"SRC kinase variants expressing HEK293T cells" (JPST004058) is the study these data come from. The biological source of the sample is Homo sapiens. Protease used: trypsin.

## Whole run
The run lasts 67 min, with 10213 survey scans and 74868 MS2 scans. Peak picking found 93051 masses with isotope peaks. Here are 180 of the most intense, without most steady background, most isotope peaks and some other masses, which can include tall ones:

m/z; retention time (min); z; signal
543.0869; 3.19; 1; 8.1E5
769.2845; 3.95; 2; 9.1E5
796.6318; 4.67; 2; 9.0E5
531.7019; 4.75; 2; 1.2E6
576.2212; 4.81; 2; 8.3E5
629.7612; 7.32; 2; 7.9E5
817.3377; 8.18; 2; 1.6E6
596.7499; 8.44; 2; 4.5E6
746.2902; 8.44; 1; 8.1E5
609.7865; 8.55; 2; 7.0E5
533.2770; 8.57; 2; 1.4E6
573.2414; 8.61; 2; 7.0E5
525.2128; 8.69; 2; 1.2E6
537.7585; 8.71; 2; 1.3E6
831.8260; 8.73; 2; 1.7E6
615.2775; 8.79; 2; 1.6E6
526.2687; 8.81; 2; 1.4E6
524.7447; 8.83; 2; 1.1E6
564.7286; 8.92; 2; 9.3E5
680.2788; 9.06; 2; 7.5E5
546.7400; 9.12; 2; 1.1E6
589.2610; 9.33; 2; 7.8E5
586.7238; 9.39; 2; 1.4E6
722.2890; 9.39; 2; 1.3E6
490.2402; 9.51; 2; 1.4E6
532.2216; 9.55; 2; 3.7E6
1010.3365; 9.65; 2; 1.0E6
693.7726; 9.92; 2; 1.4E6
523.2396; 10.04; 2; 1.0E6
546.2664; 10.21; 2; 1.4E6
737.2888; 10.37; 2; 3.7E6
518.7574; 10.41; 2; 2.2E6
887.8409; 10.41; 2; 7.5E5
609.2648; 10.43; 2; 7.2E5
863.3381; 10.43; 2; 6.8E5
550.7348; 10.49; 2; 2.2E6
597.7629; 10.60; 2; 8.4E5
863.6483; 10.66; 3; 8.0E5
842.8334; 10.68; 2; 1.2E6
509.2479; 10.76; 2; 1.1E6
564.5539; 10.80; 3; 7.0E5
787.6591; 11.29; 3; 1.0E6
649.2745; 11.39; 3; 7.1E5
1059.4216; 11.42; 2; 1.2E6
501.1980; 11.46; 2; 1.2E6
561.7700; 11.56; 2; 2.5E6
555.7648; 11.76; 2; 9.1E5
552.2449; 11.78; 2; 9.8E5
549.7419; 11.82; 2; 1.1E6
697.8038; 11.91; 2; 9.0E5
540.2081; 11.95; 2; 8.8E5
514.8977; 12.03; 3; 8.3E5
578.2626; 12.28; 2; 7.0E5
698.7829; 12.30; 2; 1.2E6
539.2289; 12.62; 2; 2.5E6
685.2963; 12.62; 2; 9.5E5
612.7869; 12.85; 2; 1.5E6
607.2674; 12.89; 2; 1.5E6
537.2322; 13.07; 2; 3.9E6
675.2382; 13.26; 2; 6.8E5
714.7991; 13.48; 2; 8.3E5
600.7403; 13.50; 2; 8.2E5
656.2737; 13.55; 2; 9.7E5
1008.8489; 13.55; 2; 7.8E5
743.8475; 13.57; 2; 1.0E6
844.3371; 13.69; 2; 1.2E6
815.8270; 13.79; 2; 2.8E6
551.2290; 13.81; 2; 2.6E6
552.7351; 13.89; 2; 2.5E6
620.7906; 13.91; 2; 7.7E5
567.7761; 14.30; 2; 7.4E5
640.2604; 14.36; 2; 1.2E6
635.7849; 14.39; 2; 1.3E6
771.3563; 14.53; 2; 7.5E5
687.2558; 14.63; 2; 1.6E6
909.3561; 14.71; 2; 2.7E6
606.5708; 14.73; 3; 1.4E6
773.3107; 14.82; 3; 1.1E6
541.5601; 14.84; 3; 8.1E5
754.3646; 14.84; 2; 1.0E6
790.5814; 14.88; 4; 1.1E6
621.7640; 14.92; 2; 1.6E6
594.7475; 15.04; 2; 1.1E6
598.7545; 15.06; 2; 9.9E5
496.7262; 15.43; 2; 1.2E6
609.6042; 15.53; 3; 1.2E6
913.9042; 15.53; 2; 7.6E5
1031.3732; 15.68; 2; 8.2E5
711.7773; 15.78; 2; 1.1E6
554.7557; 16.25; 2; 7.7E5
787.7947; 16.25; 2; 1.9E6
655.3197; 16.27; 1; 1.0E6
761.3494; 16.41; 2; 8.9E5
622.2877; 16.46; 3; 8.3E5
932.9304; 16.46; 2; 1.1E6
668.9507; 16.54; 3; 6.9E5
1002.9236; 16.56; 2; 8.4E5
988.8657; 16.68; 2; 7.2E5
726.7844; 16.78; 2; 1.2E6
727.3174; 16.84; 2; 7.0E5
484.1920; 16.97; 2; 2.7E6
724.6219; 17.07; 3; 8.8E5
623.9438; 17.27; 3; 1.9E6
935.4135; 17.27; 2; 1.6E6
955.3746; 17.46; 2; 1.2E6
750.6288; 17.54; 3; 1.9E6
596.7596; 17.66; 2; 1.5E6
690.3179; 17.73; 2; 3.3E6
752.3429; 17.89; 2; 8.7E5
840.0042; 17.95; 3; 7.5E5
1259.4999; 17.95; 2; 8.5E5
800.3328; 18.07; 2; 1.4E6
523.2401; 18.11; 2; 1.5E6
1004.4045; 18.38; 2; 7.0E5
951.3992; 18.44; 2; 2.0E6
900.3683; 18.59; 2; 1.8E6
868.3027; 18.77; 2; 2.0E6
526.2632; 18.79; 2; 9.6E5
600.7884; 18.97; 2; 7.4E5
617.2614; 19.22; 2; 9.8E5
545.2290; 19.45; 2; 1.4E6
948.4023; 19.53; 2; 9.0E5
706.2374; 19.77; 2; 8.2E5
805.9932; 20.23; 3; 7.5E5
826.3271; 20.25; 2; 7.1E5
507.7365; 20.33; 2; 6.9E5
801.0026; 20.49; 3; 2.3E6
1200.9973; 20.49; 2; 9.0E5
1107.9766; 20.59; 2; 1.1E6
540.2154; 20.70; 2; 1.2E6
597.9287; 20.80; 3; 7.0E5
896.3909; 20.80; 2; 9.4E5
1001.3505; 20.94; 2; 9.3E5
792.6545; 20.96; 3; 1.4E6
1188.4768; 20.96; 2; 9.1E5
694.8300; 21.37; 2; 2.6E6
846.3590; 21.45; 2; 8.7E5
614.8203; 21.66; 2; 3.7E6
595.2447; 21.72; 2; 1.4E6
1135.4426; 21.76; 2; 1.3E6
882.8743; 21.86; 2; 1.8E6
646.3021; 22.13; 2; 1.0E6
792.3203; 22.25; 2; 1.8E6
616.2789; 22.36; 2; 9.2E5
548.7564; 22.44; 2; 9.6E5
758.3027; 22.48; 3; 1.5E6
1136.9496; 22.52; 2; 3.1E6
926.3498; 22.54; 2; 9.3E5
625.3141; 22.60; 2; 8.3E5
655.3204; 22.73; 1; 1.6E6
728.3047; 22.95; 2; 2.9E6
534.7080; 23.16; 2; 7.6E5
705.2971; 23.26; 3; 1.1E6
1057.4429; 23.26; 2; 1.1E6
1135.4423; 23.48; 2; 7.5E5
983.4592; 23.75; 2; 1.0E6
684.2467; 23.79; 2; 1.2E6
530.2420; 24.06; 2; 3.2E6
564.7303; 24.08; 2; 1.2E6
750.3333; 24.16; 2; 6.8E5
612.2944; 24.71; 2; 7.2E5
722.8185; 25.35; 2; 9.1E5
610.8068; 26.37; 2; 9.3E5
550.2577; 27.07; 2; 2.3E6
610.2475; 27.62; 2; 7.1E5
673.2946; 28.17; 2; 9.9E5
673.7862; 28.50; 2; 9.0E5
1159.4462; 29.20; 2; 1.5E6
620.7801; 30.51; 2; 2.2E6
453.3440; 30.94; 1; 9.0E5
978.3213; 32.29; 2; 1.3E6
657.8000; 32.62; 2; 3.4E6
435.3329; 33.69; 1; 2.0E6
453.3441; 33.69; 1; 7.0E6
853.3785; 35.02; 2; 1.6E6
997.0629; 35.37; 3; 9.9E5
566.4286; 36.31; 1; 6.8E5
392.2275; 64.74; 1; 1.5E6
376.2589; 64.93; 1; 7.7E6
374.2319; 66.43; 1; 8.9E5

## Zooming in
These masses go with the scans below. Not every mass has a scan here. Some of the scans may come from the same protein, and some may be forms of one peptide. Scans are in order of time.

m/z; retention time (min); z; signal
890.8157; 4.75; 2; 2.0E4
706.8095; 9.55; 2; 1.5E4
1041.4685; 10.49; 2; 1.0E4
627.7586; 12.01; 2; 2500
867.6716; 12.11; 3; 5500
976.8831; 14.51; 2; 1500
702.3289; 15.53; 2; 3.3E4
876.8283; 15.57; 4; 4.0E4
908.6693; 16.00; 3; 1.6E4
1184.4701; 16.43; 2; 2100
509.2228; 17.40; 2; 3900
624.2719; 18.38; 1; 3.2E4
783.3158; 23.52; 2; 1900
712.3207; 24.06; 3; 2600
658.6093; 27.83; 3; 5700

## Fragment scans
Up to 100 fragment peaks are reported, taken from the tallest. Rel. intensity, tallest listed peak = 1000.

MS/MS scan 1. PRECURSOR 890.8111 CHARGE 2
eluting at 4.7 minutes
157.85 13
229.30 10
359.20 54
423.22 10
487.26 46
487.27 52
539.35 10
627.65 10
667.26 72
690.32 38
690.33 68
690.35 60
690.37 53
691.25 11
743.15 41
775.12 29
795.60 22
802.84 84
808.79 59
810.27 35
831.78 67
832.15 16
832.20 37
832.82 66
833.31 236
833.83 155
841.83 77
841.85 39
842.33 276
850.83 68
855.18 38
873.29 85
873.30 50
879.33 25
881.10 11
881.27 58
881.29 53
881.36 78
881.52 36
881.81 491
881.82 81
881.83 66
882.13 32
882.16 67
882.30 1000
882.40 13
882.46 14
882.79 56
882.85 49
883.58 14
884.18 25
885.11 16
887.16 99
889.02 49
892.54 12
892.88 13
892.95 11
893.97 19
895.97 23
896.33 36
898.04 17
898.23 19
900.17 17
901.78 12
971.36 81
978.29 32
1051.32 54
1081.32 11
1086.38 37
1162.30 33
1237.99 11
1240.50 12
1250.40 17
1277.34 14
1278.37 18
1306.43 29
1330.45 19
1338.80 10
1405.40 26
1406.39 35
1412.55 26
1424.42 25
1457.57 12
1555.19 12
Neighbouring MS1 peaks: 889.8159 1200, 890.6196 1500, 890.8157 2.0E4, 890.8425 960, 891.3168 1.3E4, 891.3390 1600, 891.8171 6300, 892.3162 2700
Identified fragments: 359.20 y3 +PSR, 487.26 y4 +Q, 971.36 y8, 1086.38 y9 +D, 810.27 b6, 1162.30 b9-NH3, 1277.34 b10-NH3, 1405.40 b11-NH3, 841.83 parent-H3PO4 2+, 881.81 parent-H2O 2+, 882.30 parent-NH3 2+
Proposed peptide: QRS[Phospho]DQDSDS[Phospho]DQPSR
Estimated confidence: 0.60
Other possibilities: QRS[Phospho]DQDS[Phospho]DSDQPSR [0.30]
Localization is not certain.

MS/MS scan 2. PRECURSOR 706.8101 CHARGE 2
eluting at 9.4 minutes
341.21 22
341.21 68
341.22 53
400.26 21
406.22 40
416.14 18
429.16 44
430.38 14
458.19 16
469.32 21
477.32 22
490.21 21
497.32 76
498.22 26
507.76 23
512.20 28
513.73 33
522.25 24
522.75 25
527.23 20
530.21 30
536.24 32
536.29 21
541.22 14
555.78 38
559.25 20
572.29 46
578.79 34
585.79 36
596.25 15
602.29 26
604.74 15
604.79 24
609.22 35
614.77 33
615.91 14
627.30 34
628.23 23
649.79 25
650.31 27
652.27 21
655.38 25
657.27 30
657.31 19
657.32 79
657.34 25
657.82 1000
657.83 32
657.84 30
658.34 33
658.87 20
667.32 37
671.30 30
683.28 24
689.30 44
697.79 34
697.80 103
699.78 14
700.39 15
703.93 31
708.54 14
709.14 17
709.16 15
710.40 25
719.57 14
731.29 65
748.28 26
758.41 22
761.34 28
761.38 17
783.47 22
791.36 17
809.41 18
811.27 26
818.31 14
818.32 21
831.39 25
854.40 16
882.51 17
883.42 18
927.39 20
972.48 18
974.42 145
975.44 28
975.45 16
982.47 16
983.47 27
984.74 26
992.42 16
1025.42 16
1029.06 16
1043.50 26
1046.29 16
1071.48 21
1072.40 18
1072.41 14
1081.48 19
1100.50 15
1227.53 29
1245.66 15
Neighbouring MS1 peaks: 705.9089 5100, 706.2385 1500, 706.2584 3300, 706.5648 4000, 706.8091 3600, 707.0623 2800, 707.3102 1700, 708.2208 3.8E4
Identified fragments: 341.22 y3 +PPK, 652.27 y6 +SGS[Phospho], 559.25 b5, 761.34 b7 +TT, 1072.40 b10 +SGS[Phospho], 490.21 y4-H2O, 974.42 b10-H3PO4, 1071.48 b11-H3PO4, 536.24 b11-H3PO4 2+, 657.82 parent-H3PO4 2+, 697.80 parent-H2O 2+
Proposed peptide: RASEDTTSGS[Phospho]PPK
Estimated confidence: 0.75
Other possibilities: RASEDTTS[Phospho]GSPPK [0.10]
Localization is not certain.

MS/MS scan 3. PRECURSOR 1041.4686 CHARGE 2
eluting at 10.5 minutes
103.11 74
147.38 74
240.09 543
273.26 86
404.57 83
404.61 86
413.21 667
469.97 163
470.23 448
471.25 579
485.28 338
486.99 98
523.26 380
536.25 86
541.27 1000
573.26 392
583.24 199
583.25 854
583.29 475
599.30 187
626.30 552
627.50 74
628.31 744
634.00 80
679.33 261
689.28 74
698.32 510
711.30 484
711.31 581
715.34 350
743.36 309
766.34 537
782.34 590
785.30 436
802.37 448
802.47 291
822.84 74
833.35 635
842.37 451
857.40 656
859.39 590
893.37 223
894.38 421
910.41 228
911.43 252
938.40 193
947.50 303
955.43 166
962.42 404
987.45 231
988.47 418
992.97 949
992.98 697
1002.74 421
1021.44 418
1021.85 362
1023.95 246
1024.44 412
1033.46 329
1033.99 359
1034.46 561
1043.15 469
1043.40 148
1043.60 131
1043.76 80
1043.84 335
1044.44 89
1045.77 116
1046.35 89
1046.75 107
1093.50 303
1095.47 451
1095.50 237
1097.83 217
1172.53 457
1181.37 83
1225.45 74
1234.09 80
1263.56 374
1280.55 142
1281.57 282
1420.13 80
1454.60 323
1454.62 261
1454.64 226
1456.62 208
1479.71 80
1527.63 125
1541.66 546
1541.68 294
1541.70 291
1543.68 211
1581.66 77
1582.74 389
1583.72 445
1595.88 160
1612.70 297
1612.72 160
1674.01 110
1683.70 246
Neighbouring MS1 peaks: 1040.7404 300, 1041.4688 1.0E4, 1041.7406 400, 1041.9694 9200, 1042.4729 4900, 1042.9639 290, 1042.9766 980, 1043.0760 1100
Identified fragments: 583.25 y5, 711.30 y6 +Q, 782.34 y7 +A, 910.41 y8 +Q, 1095.47 y10 +GQ, 1280.55 y12 +GQ, 1454.62 y14 +SS, 1541.66 y15 +S, 1612.70 y16 +A, 1683.70 y17 +A, 842.37 y17 2+, 470.23 b5, 541.27 b6 +A, 628.31 b7 +S, 715.34 b8 +S, 802.37 b9 +S, 859.39 b10 +G, 987.45 b11 +Q, 1172.53 b13 +GQ, 485.28 y5-H3PO4, 893.37 y8-NH3, 1021.44 y9-NH3, 1263.56 y12-NH3, 833.35 y17-H2O 2+, 857.40 y18-H3PO4 2+, 523.26 b6-H2O, 698.32 b8-NH3, 1582.74 b17-H2O, 1583.72 b17-NH3
Proposed peptide: AAQQAASSSGQGQQAQTPT[Phospho]GK
Estimated confidence: 0.65
Other possibilities: AAQQAASSSGQGQQAQT[Phospho]PTGK [0.35]
Localization is not certain.

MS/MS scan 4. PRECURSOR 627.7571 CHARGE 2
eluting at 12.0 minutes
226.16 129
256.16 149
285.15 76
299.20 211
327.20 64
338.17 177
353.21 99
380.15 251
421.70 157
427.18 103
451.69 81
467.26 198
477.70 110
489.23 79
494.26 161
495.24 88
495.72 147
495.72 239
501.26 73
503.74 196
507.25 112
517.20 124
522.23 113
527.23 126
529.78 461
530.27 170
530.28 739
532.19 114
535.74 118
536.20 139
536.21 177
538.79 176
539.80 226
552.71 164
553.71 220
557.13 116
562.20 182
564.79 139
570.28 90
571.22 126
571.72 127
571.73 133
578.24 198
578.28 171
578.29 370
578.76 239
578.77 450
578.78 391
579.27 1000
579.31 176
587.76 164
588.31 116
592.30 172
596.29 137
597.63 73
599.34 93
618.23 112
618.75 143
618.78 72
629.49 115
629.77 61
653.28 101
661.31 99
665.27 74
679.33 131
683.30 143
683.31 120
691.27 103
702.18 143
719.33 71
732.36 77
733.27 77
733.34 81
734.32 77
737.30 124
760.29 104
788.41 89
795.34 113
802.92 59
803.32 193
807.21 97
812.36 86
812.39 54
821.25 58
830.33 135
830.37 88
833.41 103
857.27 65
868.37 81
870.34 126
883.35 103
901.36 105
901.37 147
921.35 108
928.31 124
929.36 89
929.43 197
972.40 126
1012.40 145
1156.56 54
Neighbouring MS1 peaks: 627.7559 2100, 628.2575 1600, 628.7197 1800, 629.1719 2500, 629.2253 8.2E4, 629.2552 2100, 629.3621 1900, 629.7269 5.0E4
Identified fragments: 857.27 y7, 928.31 y8 +A, 571.22 y11 2+ +AAA, 256.16 b3 +LAA, 327.20 b4 +A, 495.24 y5-H3PO4, 592.30 y6-H3PO4, 380.15 y7-H3PO4 2+, 830.33 y8-H3PO4, 901.36 y9-H3PO4, 972.40 y10-H3PO4, 522.23 y11-H3PO4 2+, 562.20 y11-H2O 2+, 467.26 b6-H3PO4, 868.37 b9-H3PO4, 578.77 parent-H3PO4 2+, 618.75 parent-H2O 2+, 571.72 y11 2+ M+1
Proposed peptide: LAAAAS[Phospho]PHS[Phospho]GGR
Estimated confidence: 0.99

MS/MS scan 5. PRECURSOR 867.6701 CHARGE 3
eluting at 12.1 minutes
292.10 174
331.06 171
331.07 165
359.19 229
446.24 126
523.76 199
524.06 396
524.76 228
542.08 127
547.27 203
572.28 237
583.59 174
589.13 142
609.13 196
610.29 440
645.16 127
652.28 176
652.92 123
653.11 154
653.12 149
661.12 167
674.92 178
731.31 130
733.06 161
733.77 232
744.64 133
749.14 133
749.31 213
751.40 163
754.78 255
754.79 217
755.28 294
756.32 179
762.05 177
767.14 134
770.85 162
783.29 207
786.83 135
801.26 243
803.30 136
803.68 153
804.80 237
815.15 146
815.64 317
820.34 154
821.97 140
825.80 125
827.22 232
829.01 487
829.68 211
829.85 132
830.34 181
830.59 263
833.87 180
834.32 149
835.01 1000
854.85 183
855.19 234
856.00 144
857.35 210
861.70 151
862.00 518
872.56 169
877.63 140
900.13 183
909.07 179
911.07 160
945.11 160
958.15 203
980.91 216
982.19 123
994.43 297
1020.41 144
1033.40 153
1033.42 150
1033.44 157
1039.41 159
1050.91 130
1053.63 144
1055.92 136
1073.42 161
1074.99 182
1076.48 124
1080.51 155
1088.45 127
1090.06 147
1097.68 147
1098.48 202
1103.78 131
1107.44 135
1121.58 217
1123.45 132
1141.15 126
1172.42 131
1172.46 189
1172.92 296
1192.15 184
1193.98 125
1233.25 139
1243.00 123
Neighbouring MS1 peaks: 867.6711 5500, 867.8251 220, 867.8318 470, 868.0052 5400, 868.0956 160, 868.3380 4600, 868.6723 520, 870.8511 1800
Identified fragments: 804.80 y11 2+, 1172.42 b10, 820.34 y12-H3PO4 2+, 834.32 parent-H3PO4 3+
Proposed peptide: EEANGDVFET[Phospho]FM[Oxidation]FPC[Carbamidomethyl]QHC[Carbamidomethyl]ER via the M+2 peak
Estimated confidence: 0.45
Other possibilities: EEAN[Deamidated]GDVFET[Phospho]FM[Oxidation]FPC[Carbamidomethyl]QHC[Carbamidomethyl]ER via the M+1 peak [0.05]
A deamidated peptide is hard to tell from a heavier isotope of the unmodified one.

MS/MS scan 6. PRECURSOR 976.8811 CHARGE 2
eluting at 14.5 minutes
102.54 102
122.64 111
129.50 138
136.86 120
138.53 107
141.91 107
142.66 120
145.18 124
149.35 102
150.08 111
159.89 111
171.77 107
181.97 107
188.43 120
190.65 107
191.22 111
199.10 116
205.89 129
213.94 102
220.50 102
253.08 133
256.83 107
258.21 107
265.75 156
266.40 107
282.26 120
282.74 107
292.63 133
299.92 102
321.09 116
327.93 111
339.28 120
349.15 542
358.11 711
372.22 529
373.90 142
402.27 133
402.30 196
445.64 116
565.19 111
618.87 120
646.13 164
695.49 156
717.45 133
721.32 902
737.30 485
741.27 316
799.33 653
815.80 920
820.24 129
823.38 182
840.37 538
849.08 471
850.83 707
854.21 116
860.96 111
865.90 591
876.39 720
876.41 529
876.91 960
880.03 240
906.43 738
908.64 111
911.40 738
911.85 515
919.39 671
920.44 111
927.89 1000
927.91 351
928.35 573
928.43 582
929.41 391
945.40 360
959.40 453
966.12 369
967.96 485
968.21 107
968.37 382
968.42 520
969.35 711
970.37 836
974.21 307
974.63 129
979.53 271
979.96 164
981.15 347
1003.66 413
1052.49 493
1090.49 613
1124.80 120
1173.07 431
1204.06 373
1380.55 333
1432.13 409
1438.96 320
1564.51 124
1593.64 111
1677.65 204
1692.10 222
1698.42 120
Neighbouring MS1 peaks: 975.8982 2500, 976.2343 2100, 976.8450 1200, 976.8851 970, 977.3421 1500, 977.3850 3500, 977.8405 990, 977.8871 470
Identified fragments: no assignments
Proposed peptide: unknown

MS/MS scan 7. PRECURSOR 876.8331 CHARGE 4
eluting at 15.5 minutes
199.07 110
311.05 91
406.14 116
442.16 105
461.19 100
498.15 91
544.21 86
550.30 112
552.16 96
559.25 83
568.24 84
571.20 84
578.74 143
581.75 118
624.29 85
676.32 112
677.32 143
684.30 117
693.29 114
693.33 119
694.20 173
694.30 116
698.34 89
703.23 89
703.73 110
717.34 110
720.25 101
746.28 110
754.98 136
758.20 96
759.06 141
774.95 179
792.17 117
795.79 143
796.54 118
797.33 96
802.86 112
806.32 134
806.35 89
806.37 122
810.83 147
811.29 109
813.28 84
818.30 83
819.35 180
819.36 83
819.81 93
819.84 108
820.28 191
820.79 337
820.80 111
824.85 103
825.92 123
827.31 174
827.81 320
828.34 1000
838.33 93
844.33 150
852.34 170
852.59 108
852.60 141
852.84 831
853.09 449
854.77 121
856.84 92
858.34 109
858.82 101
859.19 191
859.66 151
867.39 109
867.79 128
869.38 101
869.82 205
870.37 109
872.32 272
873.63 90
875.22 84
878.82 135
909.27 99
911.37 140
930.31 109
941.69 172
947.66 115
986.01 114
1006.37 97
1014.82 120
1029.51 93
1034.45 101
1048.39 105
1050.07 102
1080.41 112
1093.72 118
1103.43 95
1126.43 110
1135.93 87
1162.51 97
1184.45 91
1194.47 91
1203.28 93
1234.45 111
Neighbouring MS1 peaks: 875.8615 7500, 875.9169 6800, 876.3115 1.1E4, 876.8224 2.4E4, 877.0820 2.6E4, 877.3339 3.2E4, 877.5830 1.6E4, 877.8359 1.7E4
Identified fragments: 684.30 y6, 869.38 y9 +GGA, 578.74 y12 2+ +SEA, 820.28 y31 4+, 550.30 b5, 867.39 b8 +DSD, 852.34 parent-H3PO4 4+, 872.32 parent-H2O 4+, 852.59 parent-H3PO4 4+ M+1, 852.60 parent-H3PO4 4+ M+1
Proposed peptide: LIHGEDSDS[Phospho]EGEEEGRGSS[Phospho]GC[Carbamidomethyl]SEAGGAGHEEGR
Estimated confidence: 0.10
Other possibilities: LIHGEDSDS[Phospho]EGEEEGRGS[Phospho]SGC[Carbamidomethyl]SEAGGAGHEEGR [0.10]; LIHGEDSDS[Phospho]EGEEEGRGSSGC[Carbamidomethyl]S[Phospho]EAGGAGHEEGR [0.05]; LIHGEDS[Phospho]DSEGEEEGRGSS[Phospho]GC[Carbamidomethyl]SEAGGAGHEEGR [0.05]
Localization is not certain.

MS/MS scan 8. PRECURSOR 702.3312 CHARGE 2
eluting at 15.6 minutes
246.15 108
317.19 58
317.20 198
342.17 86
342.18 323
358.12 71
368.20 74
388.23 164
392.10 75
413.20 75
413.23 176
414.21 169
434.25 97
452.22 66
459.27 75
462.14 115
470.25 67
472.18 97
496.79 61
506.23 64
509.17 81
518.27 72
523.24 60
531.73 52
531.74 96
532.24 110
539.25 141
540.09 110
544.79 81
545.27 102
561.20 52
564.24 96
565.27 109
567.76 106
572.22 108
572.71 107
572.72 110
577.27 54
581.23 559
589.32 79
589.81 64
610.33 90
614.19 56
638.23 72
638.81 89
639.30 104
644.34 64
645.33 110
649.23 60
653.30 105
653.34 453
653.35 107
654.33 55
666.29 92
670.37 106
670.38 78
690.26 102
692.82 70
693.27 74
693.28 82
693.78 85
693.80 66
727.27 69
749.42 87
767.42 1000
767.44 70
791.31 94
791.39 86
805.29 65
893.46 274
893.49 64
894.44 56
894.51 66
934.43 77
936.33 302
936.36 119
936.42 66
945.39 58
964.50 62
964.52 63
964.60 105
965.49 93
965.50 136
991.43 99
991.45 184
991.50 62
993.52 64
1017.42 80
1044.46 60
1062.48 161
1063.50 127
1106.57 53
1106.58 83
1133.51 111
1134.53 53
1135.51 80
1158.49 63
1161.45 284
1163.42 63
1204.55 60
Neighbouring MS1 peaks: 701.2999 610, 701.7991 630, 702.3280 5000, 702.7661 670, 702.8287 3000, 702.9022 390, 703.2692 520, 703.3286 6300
Identified fragments: 246.15 y2 +AR, 317.19 y3 +A, 388.23 y4 +A, 459.27 y5 +A, 670.37 y8 +GPG, 767.42 y9 +P, 991.43 y11 +GS[Phospho], 1062.48 y12 +A, 531.74 y12 2+, 1133.51 y13 +A, 1204.55 y14 +A, 342.18 b5, 791.31 b10, 945.39 b12 +PG, 1158.49 b15 +AAA, 893.46 y11-H3PO4, 964.50 y12-H3PO4, 1044.46 y12-H2O, 523.24 y12-NH3 2+, 518.27 y13-H3PO4 2+, 1106.57 y14-H3PO4, 452.22 b7-H2O, 539.25 b8-H3PO4, 653.34 parent-H3PO4 2+, 693.80 parent-NH3 2+, 532.24 y12 2+ M+1
Proposed peptide: GAAAAAGS[Phospho]PGPGAAAAR
Estimated confidence: 0.99

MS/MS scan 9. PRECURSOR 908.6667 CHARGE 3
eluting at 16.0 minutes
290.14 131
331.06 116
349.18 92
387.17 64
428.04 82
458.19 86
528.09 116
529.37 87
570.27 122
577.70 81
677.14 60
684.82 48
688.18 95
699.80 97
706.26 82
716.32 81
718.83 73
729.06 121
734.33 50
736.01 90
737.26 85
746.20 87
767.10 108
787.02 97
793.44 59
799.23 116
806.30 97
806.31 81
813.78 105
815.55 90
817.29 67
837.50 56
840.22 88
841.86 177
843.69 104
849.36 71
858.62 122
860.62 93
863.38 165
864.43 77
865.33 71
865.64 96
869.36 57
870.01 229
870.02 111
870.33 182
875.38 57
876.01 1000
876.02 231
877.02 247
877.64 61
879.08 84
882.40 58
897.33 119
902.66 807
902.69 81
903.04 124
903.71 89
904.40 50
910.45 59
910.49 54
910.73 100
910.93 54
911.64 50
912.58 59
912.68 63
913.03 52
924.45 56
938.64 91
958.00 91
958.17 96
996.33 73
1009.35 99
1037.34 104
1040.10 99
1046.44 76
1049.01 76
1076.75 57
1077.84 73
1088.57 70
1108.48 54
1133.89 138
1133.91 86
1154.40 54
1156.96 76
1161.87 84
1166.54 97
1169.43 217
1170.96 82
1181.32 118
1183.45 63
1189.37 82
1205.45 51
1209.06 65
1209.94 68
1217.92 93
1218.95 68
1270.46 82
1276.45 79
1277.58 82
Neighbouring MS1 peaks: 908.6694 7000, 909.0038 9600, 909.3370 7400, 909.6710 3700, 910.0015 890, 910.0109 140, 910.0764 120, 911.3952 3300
Identified fragments: 290.14 y2 +DR, 734.33 y6, 863.38 y7 +E, 1133.91 y19 2+, 1169.43 y20 2+ +A, 458.19 b5, 1183.45 b12, 1217.92 b22 2+, 716.32 y6-H2O, 806.31 b9-H2O, 1037.34 b19-H2O 2+, 876.01 parent-H3PO4 3+, 902.66 parent-H2O 3+
Proposed peptide: EGEAAGGDHETES[Phospho]TS[Phospho]DKETDIDDR
Estimated confidence: 0.40
Other possibilities: EGEAAGGDHETEST[Phospho]S[Phospho]DKETDIDDR [0.25]; EGEAAGGDHETES[Phospho]T[Phospho]SDKETDIDDR [0.15]
Localization is not certain.

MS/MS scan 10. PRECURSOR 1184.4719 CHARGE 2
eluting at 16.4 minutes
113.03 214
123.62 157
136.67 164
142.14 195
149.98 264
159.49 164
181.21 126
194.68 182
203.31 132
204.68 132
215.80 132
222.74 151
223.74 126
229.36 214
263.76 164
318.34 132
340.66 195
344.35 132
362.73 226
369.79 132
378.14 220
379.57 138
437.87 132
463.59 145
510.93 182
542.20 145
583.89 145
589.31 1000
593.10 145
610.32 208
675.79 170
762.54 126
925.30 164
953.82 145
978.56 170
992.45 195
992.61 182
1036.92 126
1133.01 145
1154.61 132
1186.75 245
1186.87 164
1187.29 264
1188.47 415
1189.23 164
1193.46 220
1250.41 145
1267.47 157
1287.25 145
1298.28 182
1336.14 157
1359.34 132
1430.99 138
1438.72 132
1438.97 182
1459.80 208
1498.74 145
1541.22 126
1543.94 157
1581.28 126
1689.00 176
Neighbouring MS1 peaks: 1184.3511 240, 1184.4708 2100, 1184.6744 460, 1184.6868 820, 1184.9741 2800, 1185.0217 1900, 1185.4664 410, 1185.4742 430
Identified fragments: no assignments
Proposed peptide: unknown

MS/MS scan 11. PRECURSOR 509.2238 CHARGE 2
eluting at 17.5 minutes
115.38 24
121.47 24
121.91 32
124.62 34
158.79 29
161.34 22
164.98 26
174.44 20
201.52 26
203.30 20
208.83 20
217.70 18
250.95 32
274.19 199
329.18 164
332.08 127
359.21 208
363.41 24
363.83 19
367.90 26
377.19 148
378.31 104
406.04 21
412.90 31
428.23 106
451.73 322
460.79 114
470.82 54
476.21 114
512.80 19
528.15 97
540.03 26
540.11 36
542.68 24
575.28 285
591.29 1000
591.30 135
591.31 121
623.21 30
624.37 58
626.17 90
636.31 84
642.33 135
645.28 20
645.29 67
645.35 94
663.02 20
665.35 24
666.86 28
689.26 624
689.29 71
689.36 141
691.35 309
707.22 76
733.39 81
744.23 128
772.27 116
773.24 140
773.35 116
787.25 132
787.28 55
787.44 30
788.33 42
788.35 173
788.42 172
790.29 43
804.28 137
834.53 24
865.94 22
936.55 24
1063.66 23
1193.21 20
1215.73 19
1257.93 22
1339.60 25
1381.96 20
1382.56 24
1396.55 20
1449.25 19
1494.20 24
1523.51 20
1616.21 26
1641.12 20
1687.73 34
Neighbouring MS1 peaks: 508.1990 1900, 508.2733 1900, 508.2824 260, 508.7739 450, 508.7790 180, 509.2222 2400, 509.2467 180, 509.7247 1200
Identified fragments: no assignments
Proposed peptide: unassigned

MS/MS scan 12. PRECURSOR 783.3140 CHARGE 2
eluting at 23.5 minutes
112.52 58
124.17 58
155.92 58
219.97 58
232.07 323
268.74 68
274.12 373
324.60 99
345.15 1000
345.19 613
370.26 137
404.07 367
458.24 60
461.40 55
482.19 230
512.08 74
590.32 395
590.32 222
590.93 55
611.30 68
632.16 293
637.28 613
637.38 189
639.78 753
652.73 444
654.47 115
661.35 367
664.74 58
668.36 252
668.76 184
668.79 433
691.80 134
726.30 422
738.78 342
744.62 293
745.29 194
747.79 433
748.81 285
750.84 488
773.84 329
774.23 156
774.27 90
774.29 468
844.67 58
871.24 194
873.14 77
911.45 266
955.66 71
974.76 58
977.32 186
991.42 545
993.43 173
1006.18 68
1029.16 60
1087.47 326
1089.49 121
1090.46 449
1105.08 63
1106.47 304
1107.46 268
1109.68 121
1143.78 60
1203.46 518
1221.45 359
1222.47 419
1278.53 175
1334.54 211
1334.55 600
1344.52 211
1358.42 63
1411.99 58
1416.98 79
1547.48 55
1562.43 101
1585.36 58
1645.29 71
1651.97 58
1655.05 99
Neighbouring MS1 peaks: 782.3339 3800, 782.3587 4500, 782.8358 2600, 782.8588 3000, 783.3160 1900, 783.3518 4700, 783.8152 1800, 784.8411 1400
Identified fragments: 590.32 y6, 661.35 y7 +A, 991.42 y9 +SY[Phospho], 1221.45 y11 +DD, 1334.55 y12 +L, 747.79 y13 2+ +C[Carbamidomethyl], 345.15 b3 +AC[Carbamidomethyl]L, 1203.46 y11-H2O, 738.78 y13-H2O 2+
Proposed peptide: AC[Carbamidomethyl]LDDSY[Phospho]ASGEGLK
Estimated confidence: 0.90

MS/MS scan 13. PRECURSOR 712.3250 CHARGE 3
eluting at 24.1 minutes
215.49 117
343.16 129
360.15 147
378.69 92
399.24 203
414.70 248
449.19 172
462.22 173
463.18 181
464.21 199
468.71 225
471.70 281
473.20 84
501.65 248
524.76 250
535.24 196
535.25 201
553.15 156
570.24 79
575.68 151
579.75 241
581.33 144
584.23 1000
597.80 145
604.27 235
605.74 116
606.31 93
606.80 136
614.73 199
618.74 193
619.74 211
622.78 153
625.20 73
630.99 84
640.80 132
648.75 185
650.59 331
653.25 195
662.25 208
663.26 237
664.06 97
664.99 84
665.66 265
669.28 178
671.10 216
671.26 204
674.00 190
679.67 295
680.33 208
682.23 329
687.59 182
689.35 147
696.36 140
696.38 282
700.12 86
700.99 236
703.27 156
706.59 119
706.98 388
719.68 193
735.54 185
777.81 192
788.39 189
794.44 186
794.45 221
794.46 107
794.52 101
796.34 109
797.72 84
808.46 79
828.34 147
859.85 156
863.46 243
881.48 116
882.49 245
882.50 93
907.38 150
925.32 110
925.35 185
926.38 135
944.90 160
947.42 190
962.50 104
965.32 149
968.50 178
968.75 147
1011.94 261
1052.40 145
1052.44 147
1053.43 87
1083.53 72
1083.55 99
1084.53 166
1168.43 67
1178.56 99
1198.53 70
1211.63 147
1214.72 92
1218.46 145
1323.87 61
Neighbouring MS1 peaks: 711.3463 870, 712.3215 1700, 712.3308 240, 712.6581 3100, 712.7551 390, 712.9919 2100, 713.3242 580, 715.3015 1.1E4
Identified fragments: 581.33 y5, 794.44 y7 +VN, 968.50 y9 +SS, 1083.53 y10 +D, 399.24 b3 +LER, 584.23 b9 2+, 671.26 b11 2+ +SS, 777.81 b13 2+ +VN, 863.46 y8-H2O, 859.85 y15-H2O 2+, 535.24 b9-H3PO4 2+, 618.74 b10-H2O 2+, 662.25 b11-H2O 2+, 679.67 parent-H3PO4 3+, 553.15 int(S[Phospho]PC[Carbamidomethyl]Q)
Proposed peptide: LERTS[Phospho]PC[Carbamidomethyl]QDSSVNYGITK
Estimated confidence: 0.80
Other possibilities: LERT[Phospho]SPC[Carbamidomethyl]QDSSVNYGITK [0.10]
Localization is not certain.

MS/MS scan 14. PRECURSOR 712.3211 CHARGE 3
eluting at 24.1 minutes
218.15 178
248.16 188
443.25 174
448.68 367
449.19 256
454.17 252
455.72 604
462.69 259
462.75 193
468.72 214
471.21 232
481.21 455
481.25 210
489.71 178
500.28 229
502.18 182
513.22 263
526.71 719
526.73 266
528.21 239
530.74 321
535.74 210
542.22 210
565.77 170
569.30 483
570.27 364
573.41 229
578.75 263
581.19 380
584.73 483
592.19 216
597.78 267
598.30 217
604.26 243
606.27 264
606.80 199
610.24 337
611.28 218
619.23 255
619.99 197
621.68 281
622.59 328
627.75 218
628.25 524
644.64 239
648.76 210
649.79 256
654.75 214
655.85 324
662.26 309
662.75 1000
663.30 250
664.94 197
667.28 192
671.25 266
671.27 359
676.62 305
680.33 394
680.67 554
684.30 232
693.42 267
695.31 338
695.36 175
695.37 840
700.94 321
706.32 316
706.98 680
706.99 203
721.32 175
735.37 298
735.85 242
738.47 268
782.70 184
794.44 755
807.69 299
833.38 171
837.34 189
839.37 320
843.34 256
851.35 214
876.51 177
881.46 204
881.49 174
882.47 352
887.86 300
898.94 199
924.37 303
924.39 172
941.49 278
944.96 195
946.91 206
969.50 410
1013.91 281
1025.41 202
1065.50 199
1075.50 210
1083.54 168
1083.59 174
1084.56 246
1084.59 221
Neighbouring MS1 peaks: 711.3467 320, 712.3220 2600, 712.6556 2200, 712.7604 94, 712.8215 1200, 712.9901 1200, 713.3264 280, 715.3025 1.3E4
Identified fragments: 248.16 y2 +TK, 695.37 y6, 794.44 y7 +V, 881.46 y8 +S, 1083.54 y10 +DS, 946.91 y16 2+, 500.28 b4, 667.28 b5 +S[Phospho], 924.37 b7 +PC[Carbamidomethyl], 462.69 b7 2+, 526.71 b8 2+ +Q, 627.75 b10 2+ +DS, 671.27 b11 2+ +S, 887.86 b15 2+, 1065.50 y10-H2O, 597.78 y11-NH3 2+, 569.30 b5-H3PO4, 454.17 b7-NH3 2+, 578.75 b10-H3PO4 2+, 619.23 b10-NH3 2+, 662.26 b11-H2O 2+, 662.75 b11-NH3 2+, 706.32 parent-H2O 3+
Proposed peptide: LERTS[Phospho]PC[Carbamidomethyl]QDSSVNYGITK
Estimated confidence: 0.95

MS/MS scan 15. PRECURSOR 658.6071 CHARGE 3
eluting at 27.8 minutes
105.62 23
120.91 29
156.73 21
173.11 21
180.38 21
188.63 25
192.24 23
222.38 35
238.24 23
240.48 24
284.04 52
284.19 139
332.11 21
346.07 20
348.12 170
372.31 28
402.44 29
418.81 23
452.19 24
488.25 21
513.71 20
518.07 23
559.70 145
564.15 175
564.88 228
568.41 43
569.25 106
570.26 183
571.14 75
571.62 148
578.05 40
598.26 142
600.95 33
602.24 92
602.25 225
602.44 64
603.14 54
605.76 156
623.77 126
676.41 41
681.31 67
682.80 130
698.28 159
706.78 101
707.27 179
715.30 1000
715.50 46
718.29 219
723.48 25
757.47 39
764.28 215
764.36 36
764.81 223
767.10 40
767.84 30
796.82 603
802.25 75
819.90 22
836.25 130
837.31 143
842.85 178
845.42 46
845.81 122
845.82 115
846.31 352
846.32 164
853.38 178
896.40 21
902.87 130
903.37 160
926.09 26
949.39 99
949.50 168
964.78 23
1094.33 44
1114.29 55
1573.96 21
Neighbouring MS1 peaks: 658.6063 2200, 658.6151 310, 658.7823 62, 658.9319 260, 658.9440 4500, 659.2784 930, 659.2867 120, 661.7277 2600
Identified fragments: no assignments
Proposed peptide: unassigned

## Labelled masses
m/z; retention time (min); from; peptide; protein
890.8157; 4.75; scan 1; QRS[Phospho]DQDSDS[Phospho]DQPSR (site uncertain); CTR9
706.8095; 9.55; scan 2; RASEDTTSGS[Phospho]PPK (site uncertain); API5
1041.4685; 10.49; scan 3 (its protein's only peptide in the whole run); AAQQAASSSGQGQQAQTPT[Phospho]GK (site uncertain); CSNK1A1 (rests on one peptide)
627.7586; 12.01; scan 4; LAAAAS[Phospho]PHS[Phospho]GGR; PCNT
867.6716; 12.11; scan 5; EEANGDVFET[Phospho]FM[Oxidation]FPC[Carbamidomethyl]QHC[Carbamidomethyl]ER via the M+2 peak (only a guess); PRDM2, if the peptide is right
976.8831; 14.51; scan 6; unknown; -
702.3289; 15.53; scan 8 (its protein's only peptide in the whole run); GAAAAAGS[Phospho]PGPGAAAAR; FOXD2 (rests on one peptide)
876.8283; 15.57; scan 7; LIHGEDSDS[Phospho]EGEEEGRGSS[Phospho]GC[Carbamidomethyl]SEAGGAGHEEGR (only a guess); UBE2O, if the peptide is right
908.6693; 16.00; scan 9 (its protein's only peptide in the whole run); EGEAAGGDHETES[Phospho]TS[Phospho]DKETDIDDR (only a guess); CDS1, if the peptide is right (rests on one peptide)
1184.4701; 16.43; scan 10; unknown; -
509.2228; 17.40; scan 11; unknown; -
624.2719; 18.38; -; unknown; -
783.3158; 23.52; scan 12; AC[Carbamidomethyl]LDDSY[Phospho]ASGEGLK; IQSEC1
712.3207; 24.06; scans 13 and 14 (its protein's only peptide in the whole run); LERTS[Phospho]PC[Carbamidomethyl]QDSSVNYGITK; ALX1 (rests on one peptide)
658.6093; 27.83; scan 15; unknown; -